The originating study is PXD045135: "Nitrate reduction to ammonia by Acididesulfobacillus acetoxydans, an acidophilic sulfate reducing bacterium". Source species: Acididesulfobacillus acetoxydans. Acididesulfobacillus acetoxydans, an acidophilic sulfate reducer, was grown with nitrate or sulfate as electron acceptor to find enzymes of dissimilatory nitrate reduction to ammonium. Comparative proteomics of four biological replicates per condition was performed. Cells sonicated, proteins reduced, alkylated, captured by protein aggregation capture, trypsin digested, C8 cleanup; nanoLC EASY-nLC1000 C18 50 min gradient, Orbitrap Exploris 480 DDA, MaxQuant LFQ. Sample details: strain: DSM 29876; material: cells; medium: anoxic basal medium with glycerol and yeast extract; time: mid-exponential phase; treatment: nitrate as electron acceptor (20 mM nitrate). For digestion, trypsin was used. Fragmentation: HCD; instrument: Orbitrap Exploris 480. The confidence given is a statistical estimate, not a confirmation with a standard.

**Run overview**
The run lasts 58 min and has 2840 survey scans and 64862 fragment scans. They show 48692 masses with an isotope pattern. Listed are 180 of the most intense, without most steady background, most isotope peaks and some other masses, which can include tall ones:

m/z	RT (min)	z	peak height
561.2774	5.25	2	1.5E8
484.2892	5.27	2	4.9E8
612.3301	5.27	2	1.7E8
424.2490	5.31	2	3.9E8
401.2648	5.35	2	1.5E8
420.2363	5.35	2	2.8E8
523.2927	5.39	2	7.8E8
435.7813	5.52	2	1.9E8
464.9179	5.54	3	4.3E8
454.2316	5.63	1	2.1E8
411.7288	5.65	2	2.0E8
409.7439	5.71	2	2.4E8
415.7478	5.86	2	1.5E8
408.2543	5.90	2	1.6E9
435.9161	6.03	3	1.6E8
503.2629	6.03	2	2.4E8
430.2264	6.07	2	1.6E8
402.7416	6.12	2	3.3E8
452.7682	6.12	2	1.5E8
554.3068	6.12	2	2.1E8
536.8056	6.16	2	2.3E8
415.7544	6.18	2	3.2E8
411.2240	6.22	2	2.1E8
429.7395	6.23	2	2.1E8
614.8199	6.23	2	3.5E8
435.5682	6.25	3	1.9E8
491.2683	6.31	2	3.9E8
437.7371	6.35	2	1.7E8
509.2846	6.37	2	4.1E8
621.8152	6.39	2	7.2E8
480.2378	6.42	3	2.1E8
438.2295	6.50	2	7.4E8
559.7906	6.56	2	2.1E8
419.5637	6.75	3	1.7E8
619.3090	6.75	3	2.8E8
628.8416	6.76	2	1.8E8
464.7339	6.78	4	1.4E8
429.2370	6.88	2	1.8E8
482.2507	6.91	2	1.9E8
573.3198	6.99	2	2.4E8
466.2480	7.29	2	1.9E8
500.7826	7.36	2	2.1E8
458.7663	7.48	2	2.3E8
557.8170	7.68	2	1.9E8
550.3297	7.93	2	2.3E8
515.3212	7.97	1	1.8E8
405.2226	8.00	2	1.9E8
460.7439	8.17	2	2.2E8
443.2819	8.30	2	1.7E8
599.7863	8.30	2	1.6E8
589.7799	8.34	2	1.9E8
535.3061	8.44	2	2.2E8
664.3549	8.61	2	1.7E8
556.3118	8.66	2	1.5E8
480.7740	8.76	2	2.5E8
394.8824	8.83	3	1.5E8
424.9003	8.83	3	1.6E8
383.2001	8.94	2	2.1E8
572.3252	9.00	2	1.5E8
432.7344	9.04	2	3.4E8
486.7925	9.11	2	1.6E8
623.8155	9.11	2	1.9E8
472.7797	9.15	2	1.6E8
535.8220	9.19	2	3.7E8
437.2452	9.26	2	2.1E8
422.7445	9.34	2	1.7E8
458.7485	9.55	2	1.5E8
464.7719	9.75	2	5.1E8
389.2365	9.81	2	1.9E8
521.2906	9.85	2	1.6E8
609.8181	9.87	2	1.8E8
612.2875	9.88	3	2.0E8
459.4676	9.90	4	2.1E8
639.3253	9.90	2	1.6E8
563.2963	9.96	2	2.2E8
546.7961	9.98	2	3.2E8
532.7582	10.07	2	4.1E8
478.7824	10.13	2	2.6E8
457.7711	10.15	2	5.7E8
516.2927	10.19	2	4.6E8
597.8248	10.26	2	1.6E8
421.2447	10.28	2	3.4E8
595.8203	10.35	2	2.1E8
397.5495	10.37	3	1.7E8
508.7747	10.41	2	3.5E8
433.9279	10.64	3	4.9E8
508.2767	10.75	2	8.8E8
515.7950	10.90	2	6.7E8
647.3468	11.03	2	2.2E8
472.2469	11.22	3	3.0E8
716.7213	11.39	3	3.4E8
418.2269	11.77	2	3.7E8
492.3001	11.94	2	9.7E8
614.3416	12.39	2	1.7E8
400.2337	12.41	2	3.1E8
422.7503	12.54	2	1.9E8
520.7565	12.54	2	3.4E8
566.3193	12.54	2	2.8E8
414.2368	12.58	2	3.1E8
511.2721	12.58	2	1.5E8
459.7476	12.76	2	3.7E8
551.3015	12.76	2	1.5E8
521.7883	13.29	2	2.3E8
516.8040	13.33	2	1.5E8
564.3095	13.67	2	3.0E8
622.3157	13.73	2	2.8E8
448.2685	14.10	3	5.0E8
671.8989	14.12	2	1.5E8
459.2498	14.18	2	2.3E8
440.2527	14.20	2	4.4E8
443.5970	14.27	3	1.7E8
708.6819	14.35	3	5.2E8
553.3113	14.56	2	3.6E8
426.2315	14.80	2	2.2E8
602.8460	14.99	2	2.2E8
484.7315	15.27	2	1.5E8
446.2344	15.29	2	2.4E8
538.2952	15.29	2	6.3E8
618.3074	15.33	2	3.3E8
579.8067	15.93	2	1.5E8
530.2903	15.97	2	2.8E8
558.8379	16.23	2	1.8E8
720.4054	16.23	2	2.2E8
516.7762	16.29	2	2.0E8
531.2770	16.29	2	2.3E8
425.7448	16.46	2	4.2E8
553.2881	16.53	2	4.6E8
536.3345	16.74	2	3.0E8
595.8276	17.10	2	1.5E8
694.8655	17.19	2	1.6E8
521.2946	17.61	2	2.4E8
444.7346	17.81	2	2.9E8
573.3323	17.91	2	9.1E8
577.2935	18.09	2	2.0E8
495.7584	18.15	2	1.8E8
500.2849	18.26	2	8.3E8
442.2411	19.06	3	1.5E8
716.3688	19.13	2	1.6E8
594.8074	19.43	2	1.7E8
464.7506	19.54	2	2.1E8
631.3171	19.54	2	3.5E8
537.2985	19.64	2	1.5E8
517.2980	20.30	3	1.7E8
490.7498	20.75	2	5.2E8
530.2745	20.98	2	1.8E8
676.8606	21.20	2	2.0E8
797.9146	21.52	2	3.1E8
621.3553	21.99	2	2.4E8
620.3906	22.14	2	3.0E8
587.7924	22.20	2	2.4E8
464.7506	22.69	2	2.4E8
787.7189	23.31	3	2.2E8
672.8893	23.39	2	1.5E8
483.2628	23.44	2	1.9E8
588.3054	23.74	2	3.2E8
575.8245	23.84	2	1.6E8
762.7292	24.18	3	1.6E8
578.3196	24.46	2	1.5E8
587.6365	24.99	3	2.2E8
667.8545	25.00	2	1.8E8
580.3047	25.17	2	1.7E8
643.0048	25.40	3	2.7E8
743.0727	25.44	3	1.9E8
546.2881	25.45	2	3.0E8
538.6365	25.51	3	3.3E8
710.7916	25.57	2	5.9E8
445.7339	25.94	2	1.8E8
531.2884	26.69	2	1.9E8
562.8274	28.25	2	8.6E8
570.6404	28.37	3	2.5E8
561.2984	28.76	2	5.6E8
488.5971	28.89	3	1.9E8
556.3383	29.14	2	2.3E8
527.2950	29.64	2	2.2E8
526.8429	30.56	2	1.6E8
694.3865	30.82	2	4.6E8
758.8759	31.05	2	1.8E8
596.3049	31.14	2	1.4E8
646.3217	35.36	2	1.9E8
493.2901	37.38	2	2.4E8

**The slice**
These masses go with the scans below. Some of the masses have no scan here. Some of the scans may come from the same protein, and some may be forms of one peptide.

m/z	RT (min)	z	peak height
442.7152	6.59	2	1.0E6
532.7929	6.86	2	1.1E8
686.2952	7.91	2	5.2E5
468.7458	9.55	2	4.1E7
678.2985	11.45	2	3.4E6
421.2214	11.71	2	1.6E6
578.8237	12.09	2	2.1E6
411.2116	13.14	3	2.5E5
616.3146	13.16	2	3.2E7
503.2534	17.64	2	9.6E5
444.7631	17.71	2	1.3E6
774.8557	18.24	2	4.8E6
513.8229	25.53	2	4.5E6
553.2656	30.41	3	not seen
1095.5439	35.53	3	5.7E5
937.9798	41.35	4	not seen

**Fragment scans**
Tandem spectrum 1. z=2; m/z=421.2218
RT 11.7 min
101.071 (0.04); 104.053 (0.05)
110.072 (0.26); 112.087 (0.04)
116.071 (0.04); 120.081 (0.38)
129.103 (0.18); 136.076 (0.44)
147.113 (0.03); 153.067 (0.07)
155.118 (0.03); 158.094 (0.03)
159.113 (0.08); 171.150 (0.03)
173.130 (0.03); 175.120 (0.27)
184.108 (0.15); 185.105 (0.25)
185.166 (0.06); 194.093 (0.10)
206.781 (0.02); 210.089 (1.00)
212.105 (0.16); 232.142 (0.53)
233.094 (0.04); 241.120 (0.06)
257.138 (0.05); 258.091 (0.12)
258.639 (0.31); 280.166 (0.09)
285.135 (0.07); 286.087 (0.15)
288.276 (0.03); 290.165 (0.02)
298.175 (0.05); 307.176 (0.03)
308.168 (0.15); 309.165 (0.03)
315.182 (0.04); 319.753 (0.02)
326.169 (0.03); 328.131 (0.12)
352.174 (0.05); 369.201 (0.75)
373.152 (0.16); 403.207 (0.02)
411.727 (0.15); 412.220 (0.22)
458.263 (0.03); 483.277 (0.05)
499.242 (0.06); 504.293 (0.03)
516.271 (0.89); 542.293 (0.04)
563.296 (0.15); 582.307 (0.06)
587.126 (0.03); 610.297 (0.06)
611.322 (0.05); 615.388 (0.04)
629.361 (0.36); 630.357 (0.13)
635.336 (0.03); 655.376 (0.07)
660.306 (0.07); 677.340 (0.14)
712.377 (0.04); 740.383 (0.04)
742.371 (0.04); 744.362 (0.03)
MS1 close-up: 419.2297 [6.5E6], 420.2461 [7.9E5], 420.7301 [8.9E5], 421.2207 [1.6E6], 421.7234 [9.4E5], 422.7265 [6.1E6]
Proposed peptide: [-17.0265]-QTIFHGR (prob. 99%)
Source protein: Aspartate carbamoyltransferase (DEACI_0289, A0A8S0Y0B3)
Matched peaks:
- 175.120: y1
- 232.142: y2
- 369.201: y3
- 516.271: y4
- 258.639: y4^2+
- 629.361: y5
- 315.182: y5^2+
- 326.169: b3
- 610.297: b5
- 158.094: y1-NH3
- 352.174: y3-NH3
- 499.242: y4-NH3
- 298.175: a3
- 582.307: a5
- 412.220: precursor-H2O^2+
- 285.135: FH internal
- 101.071: imm. Q
- 110.072: imm. H
- 112.087: imm. R-NH3
- 120.081: imm. F

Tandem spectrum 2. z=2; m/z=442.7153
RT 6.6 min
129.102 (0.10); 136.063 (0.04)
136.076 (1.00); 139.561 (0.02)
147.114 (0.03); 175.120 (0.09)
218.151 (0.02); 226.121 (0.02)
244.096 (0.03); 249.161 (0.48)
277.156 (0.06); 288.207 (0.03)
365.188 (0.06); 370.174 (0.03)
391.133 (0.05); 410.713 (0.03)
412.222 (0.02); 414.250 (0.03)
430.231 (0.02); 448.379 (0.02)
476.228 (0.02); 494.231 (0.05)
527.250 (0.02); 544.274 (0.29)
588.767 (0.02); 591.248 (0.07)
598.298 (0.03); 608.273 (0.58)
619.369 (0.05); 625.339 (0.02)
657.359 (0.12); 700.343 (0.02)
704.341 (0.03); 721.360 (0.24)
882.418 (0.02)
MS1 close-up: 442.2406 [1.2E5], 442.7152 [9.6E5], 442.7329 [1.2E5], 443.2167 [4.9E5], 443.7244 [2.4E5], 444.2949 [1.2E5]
Proposed peptide: YLNEM[+15.9949]AK (prob. 99%)
Source protein: Aspartate carbamoyltransferase (DEACI_0289, A0A8S0Y0B3)
Matched peaks:
- 147.114: y1
- 218.151: y2
- 365.188: y3
- 494.231: y4
- 608.273: y5
- 721.360: y6
- 277.156: b2
- 129.102: y1-H2O
- 430.231: y4-CH4SO
- 544.274: y5-CH4SO
- 591.248: y5-NH3
- 657.359: y6-CH4SO
- 249.161: a2
- 410.713: precursor-CH4SO^2+
- 244.096: NE internal
- 391.133: NEM[+15.9949] internal
- 136.076: imm. Y

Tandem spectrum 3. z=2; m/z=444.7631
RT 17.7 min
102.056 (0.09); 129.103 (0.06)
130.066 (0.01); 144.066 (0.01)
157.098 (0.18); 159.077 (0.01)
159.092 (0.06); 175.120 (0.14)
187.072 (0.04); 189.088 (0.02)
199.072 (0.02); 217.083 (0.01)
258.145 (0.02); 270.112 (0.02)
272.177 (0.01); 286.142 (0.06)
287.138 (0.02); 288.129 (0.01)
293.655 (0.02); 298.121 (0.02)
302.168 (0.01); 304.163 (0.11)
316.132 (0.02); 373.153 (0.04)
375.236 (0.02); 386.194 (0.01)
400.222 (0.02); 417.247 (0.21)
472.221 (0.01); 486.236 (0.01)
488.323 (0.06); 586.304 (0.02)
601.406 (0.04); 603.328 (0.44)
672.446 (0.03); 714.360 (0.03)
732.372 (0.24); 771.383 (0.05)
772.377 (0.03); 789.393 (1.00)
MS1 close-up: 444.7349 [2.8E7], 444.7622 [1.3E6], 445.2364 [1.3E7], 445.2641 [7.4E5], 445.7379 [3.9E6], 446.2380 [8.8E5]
Proposed peptide: DTAIILSR (prob. 90%)
Source protein: Aspartate carbamoyltransferase (DEACI_0289, A0A8S0Y0B3)
Matched peaks:
- 175.120: y1
- 375.236: y3
- 488.323: y4
- 601.406: y5
- 672.446: y6
- 217.083: b2
- 199.072: b2-H2O
- 270.112: b3-H2O
- 189.088: a2
Likely interfering peptide: VGEWIER, 2+, precursor 444.73. Ions: b2 157.098, b3 286.142, y2 304.163, y3 417.247, b4 472.221, y4 603.328, y5 732.372, y6 789.393

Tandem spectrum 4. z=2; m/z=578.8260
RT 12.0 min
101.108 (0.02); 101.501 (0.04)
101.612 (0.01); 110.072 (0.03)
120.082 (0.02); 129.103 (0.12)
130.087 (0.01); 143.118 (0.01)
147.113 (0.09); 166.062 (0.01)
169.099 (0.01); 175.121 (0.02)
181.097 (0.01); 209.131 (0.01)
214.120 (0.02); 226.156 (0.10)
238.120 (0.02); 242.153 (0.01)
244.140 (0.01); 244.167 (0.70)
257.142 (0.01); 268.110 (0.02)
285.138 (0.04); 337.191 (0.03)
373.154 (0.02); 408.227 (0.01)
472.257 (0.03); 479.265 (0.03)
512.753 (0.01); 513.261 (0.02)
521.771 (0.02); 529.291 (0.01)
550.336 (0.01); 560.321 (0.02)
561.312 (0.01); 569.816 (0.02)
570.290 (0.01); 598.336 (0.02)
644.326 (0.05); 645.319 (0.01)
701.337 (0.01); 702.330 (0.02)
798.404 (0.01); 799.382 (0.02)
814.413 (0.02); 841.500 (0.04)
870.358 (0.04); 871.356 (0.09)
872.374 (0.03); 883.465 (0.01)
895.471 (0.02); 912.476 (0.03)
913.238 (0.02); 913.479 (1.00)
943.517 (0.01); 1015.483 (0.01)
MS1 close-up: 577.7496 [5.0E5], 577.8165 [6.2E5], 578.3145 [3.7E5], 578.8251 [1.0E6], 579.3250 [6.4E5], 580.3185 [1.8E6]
Proposed peptide: VNIDRLSDPK (prob. 95%)
Source protein: Glutathione-binding protein GsiB (DEACI_1382, A0A8S0WN53)
Matched peaks:
- 147.113: y1
- 244.167: y2
- 943.517: y8
- 529.291: y9^2+
- 214.120: b2
- 598.336: b5
- 913.479: b8
- 129.103: y1-H2O
- 130.087: y1-NH3
- 226.156: y2-H2O
- 895.471: b8-H2O
- 569.816: precursor-H2O^2+
- 472.257: DRLS internal
- 101.108: imm. K

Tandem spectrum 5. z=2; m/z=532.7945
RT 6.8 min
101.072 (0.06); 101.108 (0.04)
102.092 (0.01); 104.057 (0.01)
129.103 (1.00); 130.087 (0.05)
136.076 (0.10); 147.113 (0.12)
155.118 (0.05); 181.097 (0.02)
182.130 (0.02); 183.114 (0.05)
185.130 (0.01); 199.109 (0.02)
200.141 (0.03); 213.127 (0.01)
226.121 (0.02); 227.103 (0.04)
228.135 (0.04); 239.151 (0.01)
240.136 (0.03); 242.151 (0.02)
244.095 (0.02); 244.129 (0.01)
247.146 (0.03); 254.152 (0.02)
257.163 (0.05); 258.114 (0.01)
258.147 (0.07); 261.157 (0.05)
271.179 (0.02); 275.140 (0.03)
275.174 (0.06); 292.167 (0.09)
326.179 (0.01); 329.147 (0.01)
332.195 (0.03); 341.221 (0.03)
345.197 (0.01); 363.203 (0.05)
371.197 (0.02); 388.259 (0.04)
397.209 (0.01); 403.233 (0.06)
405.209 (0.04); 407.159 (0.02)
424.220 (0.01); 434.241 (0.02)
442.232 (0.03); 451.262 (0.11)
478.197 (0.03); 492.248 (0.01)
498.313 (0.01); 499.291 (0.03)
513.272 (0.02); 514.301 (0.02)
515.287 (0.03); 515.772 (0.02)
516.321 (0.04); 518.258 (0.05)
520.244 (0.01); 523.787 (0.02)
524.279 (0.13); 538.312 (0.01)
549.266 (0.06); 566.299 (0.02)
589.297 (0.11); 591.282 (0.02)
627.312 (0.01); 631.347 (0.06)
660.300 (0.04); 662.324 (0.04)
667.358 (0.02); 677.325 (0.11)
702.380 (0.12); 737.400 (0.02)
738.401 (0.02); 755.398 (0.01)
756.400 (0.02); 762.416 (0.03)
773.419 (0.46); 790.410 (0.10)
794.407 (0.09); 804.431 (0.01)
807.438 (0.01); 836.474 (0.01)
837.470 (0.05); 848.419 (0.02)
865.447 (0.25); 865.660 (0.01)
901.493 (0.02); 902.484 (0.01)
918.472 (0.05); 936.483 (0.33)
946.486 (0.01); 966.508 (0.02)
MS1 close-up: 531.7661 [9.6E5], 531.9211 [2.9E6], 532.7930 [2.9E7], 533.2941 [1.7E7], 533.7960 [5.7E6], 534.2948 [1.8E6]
Proposed peptide: KAAYDQIQK (prob. 99%)
Source protein: Glutathione-binding protein GsiB (DEACI_1382, A0A8S0WN53)
Matched peaks:
- 147.113: y1
- 275.174: y2
- 388.259: y3
- 516.321: y4
- 631.347: y5
- 794.407: y6
- 865.447: y7
- 936.483: y8
- 200.141: b2
- 271.179: b3
- 434.241: b4
- 549.266: b5
- 275.140: b5^2+
- 677.325: b6
- 790.410: b7
- 918.472: b8
- 129.103: y1-H2O
- 130.087: y1-NH3
- 257.163: y2-H2O
- 258.147: y2-NH3
- 499.291: y4-NH3
- 848.419: y7-NH3
- 424.220: y7-H2O^2+
- 182.130: b2-H2O
- 183.114: b2-NH3
- 254.152: b3-NH3
- 660.300: b6-NH3
- 101.108: a1
- 762.416: a7
- 523.787: precursor-H2O^2+
- 524.279: precursor-NH3^2+
- 407.159: YDQ internal
- 478.197: AYDQ internal
- 520.244: YDQI internal
- 101.072: imm. Q
- 136.076: imm. Y

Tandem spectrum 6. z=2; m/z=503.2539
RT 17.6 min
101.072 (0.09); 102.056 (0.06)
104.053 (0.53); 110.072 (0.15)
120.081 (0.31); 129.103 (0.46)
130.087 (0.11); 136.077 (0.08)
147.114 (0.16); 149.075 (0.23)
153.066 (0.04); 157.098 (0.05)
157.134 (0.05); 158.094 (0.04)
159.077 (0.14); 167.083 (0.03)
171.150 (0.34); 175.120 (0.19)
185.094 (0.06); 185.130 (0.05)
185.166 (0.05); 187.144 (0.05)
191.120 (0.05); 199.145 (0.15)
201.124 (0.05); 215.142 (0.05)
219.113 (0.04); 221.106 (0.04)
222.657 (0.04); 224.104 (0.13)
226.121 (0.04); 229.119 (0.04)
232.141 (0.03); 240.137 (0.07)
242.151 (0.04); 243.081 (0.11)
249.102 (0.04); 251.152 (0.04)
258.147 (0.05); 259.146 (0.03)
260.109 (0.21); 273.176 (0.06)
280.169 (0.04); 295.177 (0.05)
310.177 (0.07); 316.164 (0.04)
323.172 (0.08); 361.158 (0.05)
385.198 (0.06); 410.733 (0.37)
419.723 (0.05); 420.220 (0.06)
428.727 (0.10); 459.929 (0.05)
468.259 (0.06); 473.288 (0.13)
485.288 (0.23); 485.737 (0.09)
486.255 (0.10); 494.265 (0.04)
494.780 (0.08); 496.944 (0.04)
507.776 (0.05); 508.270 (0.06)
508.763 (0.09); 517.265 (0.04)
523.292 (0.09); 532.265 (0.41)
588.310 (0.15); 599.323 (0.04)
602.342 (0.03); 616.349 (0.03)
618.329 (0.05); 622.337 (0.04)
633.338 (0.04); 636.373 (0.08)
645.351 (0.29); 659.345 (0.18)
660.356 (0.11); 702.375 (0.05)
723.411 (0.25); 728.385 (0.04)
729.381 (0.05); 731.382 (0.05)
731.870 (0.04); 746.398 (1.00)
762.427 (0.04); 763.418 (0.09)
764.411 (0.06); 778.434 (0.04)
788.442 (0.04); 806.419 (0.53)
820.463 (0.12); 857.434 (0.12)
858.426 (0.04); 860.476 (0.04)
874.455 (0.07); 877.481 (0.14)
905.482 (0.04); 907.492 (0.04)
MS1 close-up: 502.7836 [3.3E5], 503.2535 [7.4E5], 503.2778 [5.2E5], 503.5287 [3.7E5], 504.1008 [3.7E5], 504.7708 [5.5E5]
Proposed peptide: MQTIFH[+15.9949]GR (prob. 90%)
Source protein: Aspartate carbamoyltransferase (DEACI_0289, A0A8S0Y0B3)
Matched peaks:
- 175.120: y1
- 232.141: y2
- 385.198: y3
- 532.265: y4
- 645.351: y5
- 746.398: y6
- 874.455: y7
- 260.109: b2
- 361.158: b3
- 158.094: y1-NH3
- 728.385: y6-H2O
- 729.381: y6-NH3
- 857.434: y7-NH3
- 428.727: y7-H2O^2+
- 243.081: b2-NH3
- 101.072: imm. Q
- 104.053: imm. M
- 110.072: imm. H
- 120.081: imm. F

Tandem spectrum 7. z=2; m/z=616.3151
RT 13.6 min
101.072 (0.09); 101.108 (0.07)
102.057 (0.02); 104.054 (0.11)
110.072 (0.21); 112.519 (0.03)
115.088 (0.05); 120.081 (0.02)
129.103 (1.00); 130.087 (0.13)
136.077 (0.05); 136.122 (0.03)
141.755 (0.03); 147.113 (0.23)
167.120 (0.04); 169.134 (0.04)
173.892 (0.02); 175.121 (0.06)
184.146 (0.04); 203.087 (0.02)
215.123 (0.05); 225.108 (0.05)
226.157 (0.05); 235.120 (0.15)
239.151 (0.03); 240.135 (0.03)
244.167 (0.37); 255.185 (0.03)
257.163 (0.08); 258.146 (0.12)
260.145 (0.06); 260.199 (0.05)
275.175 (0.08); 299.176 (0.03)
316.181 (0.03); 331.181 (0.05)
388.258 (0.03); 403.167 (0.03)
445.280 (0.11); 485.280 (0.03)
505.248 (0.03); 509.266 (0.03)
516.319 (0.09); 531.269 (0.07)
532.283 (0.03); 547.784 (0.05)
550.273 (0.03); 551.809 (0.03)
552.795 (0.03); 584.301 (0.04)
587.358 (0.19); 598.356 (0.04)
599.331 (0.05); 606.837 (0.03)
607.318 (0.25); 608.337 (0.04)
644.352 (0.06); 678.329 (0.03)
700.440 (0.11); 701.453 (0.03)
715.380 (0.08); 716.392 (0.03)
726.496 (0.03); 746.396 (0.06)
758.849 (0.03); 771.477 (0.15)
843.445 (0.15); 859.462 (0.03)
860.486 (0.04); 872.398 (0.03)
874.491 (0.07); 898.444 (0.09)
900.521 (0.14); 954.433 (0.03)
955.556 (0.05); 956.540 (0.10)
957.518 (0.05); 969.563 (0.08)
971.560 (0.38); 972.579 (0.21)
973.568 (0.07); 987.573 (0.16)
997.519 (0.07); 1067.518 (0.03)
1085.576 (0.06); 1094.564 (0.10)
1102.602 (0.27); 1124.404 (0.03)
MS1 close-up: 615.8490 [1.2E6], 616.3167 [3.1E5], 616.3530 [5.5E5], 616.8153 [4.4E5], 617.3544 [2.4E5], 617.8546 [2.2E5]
Proposed peptide: HPVGTGEYMLK (prob. 99%)
Source protein: Glutathione-binding protein GsiB (DEACI_1382, A0A8S0WN53)
Matched peaks:
- 147.113: y1
- 260.199: y2
- 898.444: y8
- 997.519: y9
- 1094.564: y10
- 547.784: y10^2+
- 235.120: b2
- 678.329: b7
- 129.103: y1-H2O
- 130.087: y1-NH3
- 316.181: b3-H2O
- 531.269: b6-H2O
- 954.433: b9-H2O
- 1067.518: b10-H2O
- 607.318: precursor-H2O^2+
- 101.108: imm. K
- 102.057: imm. E
- 104.054: imm. M
- 110.072: imm. H
- 136.077: imm. Y
Likely interfering peptide: KMAEAIAAGIQK, 2+, precursor 615.85. Ions: b2 260.145, y2 275.175, b3 331.181, y3 388.258, y4 445.280, y5 516.319, y6 587.358, b6 644.352, y7 700.440, y8 771.477, b9 843.445, y9 900.521, y10 971.560, y11 1102.602

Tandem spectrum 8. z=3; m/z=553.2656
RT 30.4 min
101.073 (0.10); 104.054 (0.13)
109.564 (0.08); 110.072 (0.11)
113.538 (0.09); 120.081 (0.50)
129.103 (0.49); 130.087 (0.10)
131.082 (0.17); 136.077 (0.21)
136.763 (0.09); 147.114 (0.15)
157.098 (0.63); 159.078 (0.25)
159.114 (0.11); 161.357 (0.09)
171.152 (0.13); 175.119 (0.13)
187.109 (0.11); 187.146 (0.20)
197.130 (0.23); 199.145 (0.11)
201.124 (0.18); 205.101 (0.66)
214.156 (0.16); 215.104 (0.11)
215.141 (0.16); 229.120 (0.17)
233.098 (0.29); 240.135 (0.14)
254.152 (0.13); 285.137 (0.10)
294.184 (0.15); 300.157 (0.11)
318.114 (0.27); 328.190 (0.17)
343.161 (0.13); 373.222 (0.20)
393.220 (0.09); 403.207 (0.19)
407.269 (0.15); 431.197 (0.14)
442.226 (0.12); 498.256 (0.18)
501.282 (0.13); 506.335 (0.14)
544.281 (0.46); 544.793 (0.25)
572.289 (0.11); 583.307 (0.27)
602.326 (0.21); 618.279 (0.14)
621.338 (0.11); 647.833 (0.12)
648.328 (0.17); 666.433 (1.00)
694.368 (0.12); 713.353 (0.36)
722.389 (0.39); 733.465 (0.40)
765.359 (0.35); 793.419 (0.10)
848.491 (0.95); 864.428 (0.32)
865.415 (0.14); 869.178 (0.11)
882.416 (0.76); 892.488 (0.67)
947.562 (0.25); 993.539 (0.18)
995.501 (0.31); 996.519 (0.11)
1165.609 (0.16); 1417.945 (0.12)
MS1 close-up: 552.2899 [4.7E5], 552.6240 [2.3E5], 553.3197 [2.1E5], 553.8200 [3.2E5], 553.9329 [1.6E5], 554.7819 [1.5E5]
Proposed peptide: TMMEGLIGFDREMK (prob. 90%)
Source protein: Glutathione-binding protein GsiB (DEACI_1382, A0A8S0WN53)
Matched peaks:
- 147.114: y1
- 882.416: y7
- 995.501: y8
- 498.256: y8^2+
- 1165.609: y10
- 583.307: y10^2+
- 647.833: y11^2+
- 713.353: y12^2+
- 233.098: b2
- 129.103: y1-H2O
- 130.087: y1-NH3
- 205.101: a2
- 300.157: EGL internal
- 318.114: MEG internal
- 431.197: MEGL internal
- 104.054: imm. M
- 120.081: imm. F
Likely interfering peptide: ASVDGGLVLFK, 2+, precursor 553.32. Ions: b2 159.078, y2 294.184, y3 407.269, y4 506.335, y7 733.465, y8 848.491, y9 947.562

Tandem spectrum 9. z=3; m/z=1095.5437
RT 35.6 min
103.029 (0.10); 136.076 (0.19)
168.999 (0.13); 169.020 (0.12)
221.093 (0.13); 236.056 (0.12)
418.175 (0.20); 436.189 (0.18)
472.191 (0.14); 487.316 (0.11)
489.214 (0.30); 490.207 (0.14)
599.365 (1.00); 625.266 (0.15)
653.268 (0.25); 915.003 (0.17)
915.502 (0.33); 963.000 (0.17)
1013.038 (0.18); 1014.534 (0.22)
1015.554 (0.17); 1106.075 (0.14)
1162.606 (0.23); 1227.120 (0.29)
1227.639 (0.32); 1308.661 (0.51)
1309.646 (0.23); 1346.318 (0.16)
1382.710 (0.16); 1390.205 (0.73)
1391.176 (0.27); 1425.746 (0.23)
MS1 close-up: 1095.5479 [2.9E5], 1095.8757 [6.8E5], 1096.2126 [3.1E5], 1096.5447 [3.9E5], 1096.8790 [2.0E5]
Proposed peptide: GYNTAYYQNSVVNNEIQQAIQTADPAQRK (prob. 60%)
Source protein: Glutathione-binding protein GsiB (DEACI_1382, A0A8S0WN53), if the peptide is right
Matched peaks:
- 599.365: y5
- 1014.534: y9
- 963.000: y17^2+
- 1162.606: y21^2+
- 221.093: b2
- 436.189: b4
- 418.175: b4-H2O
- 489.214: b5-H2O
- 136.076: imm. Y

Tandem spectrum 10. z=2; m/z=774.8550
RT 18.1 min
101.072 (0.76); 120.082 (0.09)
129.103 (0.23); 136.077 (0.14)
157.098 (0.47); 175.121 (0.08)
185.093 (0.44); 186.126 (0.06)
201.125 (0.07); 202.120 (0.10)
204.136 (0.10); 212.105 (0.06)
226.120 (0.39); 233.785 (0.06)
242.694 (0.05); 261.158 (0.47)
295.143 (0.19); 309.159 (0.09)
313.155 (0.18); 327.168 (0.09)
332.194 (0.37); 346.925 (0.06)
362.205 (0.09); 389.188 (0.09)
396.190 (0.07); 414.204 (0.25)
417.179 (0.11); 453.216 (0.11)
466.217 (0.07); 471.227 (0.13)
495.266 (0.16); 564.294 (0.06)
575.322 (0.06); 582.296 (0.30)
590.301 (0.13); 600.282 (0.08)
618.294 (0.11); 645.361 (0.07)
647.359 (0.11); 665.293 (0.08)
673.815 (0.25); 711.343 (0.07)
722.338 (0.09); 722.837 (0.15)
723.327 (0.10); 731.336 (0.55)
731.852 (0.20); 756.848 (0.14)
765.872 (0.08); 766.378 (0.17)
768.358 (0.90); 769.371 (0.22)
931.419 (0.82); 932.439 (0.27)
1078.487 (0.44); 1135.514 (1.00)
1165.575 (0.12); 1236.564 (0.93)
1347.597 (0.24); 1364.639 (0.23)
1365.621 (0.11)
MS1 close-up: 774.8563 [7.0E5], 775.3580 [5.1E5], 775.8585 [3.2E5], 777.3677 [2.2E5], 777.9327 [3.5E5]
Proposed peptide: SPQTGFYGESYAGGK (prob. 99%)
Source protein: Aldehyde ferredoxin oxidoreductase (DEACI_2789, A0A8S0W5Q3)
Matched peaks:
- 204.136: y2
- 261.158: y3
- 332.194: y4
- 495.266: y5
- 582.296: y6
- 711.343: y7
- 768.358: y8
- 931.419: y9
- 466.217: y9^2+
- 1078.487: y10
- 1135.514: y11
- 1236.564: y12
- 1364.639: y13
- 731.336: y14^2+
- 185.093: b2
- 313.155: b3
- 414.204: b4
- 471.227: b5
- 618.294: b6
- 129.103: y1-H2O
- 186.126: y2-H2O
- 1347.597: y13-NH3
- 673.815: y13-H2O^2+
- 722.338: y14-H2O^2+
- 722.837: y14-NH3^2+
- 295.143: b3-H2O
- 396.190: b4-H2O
- 453.216: b5-H2O
- 600.282: b6-H2O
- 157.098: a2
- 590.301: a6
- 226.120: PQ internal
- 309.159: PQT-H2O internal
- 327.168: PQT internal
- 101.072: imm. Q
- 120.082: imm. F
- 136.077: imm. Y

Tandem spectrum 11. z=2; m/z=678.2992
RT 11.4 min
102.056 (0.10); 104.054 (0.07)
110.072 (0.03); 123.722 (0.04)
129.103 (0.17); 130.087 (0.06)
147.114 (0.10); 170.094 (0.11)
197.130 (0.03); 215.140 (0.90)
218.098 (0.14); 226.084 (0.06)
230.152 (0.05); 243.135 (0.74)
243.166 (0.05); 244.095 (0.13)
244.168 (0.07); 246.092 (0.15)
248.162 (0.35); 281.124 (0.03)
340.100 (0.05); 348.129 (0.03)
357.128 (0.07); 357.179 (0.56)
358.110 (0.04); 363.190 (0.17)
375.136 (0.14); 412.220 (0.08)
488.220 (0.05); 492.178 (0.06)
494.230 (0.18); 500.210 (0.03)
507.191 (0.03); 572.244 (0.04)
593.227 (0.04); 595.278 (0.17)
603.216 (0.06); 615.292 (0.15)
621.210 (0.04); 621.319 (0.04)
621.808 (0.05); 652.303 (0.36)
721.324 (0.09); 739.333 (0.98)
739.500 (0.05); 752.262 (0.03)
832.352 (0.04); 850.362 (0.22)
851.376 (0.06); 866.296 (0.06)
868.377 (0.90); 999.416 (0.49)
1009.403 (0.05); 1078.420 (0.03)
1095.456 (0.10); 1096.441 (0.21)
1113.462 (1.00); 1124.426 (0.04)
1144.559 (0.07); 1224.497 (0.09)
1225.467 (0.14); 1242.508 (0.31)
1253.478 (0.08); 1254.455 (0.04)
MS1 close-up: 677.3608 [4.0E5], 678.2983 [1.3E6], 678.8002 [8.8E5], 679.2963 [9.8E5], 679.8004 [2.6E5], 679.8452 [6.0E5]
Proposed peptide: IENMESGTMDTK (prob. 99%)
Source protein: Glutathione-binding protein GsiB (DEACI_1382, A0A8S0WN53)
Matched peaks:
- 147.114: y1
- 248.162: y2
- 363.190: y3
- 494.230: y4
- 595.278: y5
- 652.303: y6
- 739.333: y7
- 868.377: y8
- 999.416: y9
- 500.210: y9^2+
- 1113.462: y10
- 1242.508: y11
- 243.135: b2
- 357.179: b3
- 488.220: b4
- 129.103: y1-H2O
- 130.087: y1-NH3
- 230.152: y2-H2O
- 721.324: y7-H2O
- 850.362: y8-H2O
- 1095.456: y10-H2O
- 1096.441: y10-NH3
- 1224.497: y11-H2O
- 215.140: a2
- 218.098: NM-CO internal
- 226.084: EN-H2O internal
- 244.095: EN internal
- 246.092: NM internal
- 375.136: ENM internal
- 102.056: imm. E
- 104.054: imm. M

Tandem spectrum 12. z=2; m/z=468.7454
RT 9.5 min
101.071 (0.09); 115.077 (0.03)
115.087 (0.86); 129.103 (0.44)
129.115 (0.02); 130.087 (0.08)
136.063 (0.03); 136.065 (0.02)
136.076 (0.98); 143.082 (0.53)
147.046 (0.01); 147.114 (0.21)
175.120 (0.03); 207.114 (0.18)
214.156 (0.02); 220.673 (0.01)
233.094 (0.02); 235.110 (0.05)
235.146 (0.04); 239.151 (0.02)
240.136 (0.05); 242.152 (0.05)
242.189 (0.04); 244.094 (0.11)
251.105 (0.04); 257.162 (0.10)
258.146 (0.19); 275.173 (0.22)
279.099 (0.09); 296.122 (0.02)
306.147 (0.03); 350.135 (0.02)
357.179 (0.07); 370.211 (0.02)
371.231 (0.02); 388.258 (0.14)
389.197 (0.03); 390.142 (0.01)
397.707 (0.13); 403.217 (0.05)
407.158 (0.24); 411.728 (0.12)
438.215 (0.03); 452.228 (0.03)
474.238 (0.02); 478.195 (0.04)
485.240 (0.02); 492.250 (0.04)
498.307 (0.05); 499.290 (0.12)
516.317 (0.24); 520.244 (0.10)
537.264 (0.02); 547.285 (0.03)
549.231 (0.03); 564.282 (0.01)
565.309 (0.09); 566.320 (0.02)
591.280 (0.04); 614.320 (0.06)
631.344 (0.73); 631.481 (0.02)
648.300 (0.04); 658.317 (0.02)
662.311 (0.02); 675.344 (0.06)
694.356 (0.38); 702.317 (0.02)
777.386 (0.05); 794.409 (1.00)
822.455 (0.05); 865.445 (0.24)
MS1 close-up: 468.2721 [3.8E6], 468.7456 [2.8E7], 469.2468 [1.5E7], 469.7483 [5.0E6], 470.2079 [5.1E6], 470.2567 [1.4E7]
Compared with scan 5, this peptide measures about 128.10 Da lighter. Recurring here: scan 5's y1, y2, y3, y4, y5, y6 and y7. Moved by the same mass: scan 5's b3 to 143.082 (b2 here), b4 to 306.147 (b3 here), b6 to 549.231 (b5 here).
Proposed peptide: AAYDQIQK (prob. 99%)
Source protein: Glutathione-binding protein GsiB (DEACI_1382, A0A8S0WN53)
Matched peaks:
- 147.114: y1
- 275.173: y2
- 388.258: y3
- 516.317: y4
- 631.344: y5
- 794.409: y6
- 397.707: y6^2+
- 865.445: y7
- 143.082: b2
- 306.147: b3
- 549.231: b5
- 129.103: y1-H2O
- 130.087: y1-NH3
- 257.162: y2-H2O
- 258.146: y2-NH3
- 371.231: y3-NH3
- 498.307: y4-H2O
- 499.290: y4-NH3
- 614.320: y5-NH3
- 777.386: y6-NH3
- 389.197: y6-NH3^2+
- 115.087: a2
- 207.114: AY-CO internal
- 214.156: QI-CO internal
- 235.110: AY internal
- 242.152: QI internal
- 244.094: DQ internal
- 251.105: YD-CO internal
- 279.099: YD internal
- 350.135: AYD internal
- 357.179: DQI internal
- 370.211: QIQ internal
- 407.158: YDQ internal
- 478.195: AYDQ internal
- 485.240: DQIQ internal
- 520.244: YDQI internal
- 101.071: imm. Q
- 136.076: imm. Y

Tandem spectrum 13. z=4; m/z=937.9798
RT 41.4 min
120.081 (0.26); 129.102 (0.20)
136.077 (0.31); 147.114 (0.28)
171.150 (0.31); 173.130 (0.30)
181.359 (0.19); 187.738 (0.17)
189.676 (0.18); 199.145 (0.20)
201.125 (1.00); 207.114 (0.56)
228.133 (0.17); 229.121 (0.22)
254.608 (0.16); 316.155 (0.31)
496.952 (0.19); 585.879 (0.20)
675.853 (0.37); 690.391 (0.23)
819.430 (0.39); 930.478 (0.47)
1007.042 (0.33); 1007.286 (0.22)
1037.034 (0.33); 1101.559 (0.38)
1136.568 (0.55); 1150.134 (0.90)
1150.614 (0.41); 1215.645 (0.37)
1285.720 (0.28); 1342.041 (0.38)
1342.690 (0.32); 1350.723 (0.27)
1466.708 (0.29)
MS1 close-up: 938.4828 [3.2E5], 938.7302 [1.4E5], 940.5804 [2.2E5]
Proposed peptide: VVYSGLAEPMTSEIAQNVQFFSPQQPYKYDLAK (prob. 90%)
Source protein: Glutathione-binding protein GsiB (DEACI_1382, A0A8S0WN53)
Matched peaks:
- 147.114: y1
- 1350.723: y11
- 675.853: y11^2+
- 930.478: y15^2+
- 1037.034: y17^2+
- 1136.568: y19^2+
- 199.145: b2
- 690.391: b7
- 819.430: b8
- 129.102: y1-H2O
- 201.125: y2-NH3
- 1342.690: y23-H2O^2+
- 171.150: a2
- 229.121: DL internal
- 120.081: imm. F
- 136.077: imm. Y

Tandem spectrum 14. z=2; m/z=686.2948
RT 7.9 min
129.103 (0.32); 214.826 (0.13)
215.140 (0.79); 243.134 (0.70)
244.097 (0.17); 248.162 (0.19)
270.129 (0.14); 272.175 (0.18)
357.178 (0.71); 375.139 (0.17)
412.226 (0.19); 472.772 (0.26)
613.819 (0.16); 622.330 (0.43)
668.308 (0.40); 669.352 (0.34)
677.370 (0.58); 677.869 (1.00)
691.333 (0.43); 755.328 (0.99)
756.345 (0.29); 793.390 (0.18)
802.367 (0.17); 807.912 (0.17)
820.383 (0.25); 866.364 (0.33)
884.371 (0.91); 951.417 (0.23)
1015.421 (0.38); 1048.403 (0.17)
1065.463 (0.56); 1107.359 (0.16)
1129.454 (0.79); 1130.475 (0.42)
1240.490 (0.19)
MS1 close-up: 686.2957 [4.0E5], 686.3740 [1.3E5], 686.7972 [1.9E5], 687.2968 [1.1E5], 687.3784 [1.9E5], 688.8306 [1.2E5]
Against scan 11, the neutral mass is about 15.99 Da heavier. Shared peaks include that scan's b2, b3 and y2. Moved by the same mass: that scan's y7 to 755.328, y8 to 884.371, y9 to 1015.421, y10 to 1129.454.
Proposed peptide: IENMESGTM[+15.9949]DTK (prob. 90%)
Source protein: Glutathione-binding protein GsiB (DEACI_1382, A0A8S0WN53)
Matched peaks:
- 248.162: y2
- 755.328: y7
- 884.371: y8
- 1015.421: y9
- 1129.454: y10
- 243.134: b2
- 357.178: b3
- 129.103: y1-H2O
- 691.333: y7-CH4SO
- 866.364: y8-H2O
- 951.417: y9-CH4SO
- 1065.463: y10-CH4SO
- 1240.490: y11-H2O
- 215.140: a2

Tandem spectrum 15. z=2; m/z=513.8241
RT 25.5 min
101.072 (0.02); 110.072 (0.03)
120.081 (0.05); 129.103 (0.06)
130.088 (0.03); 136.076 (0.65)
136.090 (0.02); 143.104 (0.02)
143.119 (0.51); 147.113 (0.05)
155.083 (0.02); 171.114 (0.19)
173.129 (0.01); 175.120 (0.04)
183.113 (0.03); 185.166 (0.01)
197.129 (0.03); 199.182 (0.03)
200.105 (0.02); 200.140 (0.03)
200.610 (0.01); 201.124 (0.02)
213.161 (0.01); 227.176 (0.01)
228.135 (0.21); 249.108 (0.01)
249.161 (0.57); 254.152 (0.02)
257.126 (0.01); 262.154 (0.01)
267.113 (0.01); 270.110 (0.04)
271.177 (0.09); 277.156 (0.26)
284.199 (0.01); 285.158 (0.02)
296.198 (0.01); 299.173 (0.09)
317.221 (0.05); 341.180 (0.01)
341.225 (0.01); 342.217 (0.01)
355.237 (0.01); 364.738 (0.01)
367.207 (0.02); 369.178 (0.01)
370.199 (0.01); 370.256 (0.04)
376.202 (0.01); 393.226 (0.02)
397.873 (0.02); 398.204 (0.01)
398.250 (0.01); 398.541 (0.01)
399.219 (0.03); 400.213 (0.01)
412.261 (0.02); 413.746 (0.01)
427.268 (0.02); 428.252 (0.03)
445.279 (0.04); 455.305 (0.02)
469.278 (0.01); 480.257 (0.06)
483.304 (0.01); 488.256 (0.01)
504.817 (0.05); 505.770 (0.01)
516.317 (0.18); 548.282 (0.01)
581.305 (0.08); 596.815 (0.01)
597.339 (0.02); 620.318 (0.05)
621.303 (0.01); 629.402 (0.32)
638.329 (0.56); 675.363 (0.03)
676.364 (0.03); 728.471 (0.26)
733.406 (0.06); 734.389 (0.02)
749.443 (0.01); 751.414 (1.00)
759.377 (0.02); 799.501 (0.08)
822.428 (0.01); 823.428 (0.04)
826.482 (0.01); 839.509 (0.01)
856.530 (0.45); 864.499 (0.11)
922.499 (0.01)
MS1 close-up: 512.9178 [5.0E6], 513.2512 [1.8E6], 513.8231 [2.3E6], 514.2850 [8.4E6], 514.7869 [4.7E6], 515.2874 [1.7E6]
Proposed peptide: GLGAVLAQGIK (prob. 99%)
Source protein: Aldehyde ferredoxin oxidoreductase (DEACI_2789, A0A8S0W5Q3)
Matched peaks:
- 147.113: y1
- 317.221: y3
- 445.279: y4
- 516.317: y5
- 629.402: y6
- 728.471: y7
- 364.738: y7^2+
- 799.501: y8
- 856.530: y9
- 171.114: b2
- 228.135: b3
- 299.173: b4
- 129.103: y1-H2O
- 130.088: y1-NH3
- 427.268: y4-H2O
- 428.252: y4-NH3
- 839.509: y9-NH3
- 143.119: a2
- 200.140: a3
- 271.177: a4
- 504.817: precursor-H2O^2+
- 257.126: AQG internal
- 284.199: AVL internal
- 355.237: AVLA internal
- 101.072: imm. Q

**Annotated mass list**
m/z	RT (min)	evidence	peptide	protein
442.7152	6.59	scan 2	YLNEM[+15.9949]AK	Aspartate carbamoyltransferase (A0A8S0Y0B3)
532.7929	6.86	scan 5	KAAYDQIQK	Glutathione-binding protein GsiB (A0A8S0WN53)
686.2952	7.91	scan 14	IENMESGTM[+15.9949]DTK	Glutathione-binding protein GsiB (A0A8S0WN53)
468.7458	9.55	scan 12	AAYDQIQK	Glutathione-binding protein GsiB (A0A8S0WN53)
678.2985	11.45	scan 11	IENMESGTMDTK	Glutathione-binding protein GsiB (A0A8S0WN53)
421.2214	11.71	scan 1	[-17.0265]-QTIFHGR	Aspartate carbamoyltransferase (A0A8S0Y0B3)
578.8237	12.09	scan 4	VNIDRLSDPK	Glutathione-binding protein GsiB (A0A8S0WN53)
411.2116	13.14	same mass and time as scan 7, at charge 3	HPVGTGEYMLK	Glutathione-binding protein GsiB (A0A8S0WN53)
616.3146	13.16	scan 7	HPVGTGEYMLK	Glutathione-binding protein GsiB (A0A8S0WN53)
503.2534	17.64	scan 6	MQTIFH[+15.9949]GR	Aspartate carbamoyltransferase (A0A8S0Y0B3)
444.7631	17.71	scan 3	DTAIILSR	Aspartate carbamoyltransferase (A0A8S0Y0B3)
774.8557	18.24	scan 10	SPQTGFYGESYAGGK	Aldehyde ferredoxin oxidoreductase (A0A8S0W5Q3)
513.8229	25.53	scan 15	GLGAVLAQGIK	Aldehyde ferredoxin oxidoreductase (A0A8S0W5Q3)
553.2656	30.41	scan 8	TMMEGLIGFDREMK	Glutathione-binding protein GsiB (A0A8S0WN53)
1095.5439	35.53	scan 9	GYNTAYYQNSVVNNEIQQAIQTADPAQRK (uncertain)	Glutathione-binding protein GsiB (A0A8S0WN53), if the peptide is right
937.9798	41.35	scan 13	VVYSGLAEPMTSEIAQNVQFFSPQQPYKYDLAK	Glutathione-binding protein GsiB (A0A8S0WN53)

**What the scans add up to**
- Scans 1, 2, 3 and 6: 4 peptides of Aspartate carbamoyltransferase (DEACI_0289, A0A8S0Y0B3). These scans cover residues 1-8, 93-100 and 118-124 of its 335 residues.
- Scans 4, 5, 7, 8, 11, 12, 13 and 14: 7 peptides of Glutathione-binding protein GsiB (DEACI_1382, A0A8S0WN53). These scans cover residues 70-83, 124-133, 194-204, 314-346, 392-403 and 474-482 of its 526 residues. Scan 9 may belong here too.
- Scans 10 and 15: 2 peptides of Aldehyde ferredoxin oxidoreductase (DEACI_2789, A0A8S0W5Q3). These scans cover residues 100-114 and 407-417 of its 612 residues.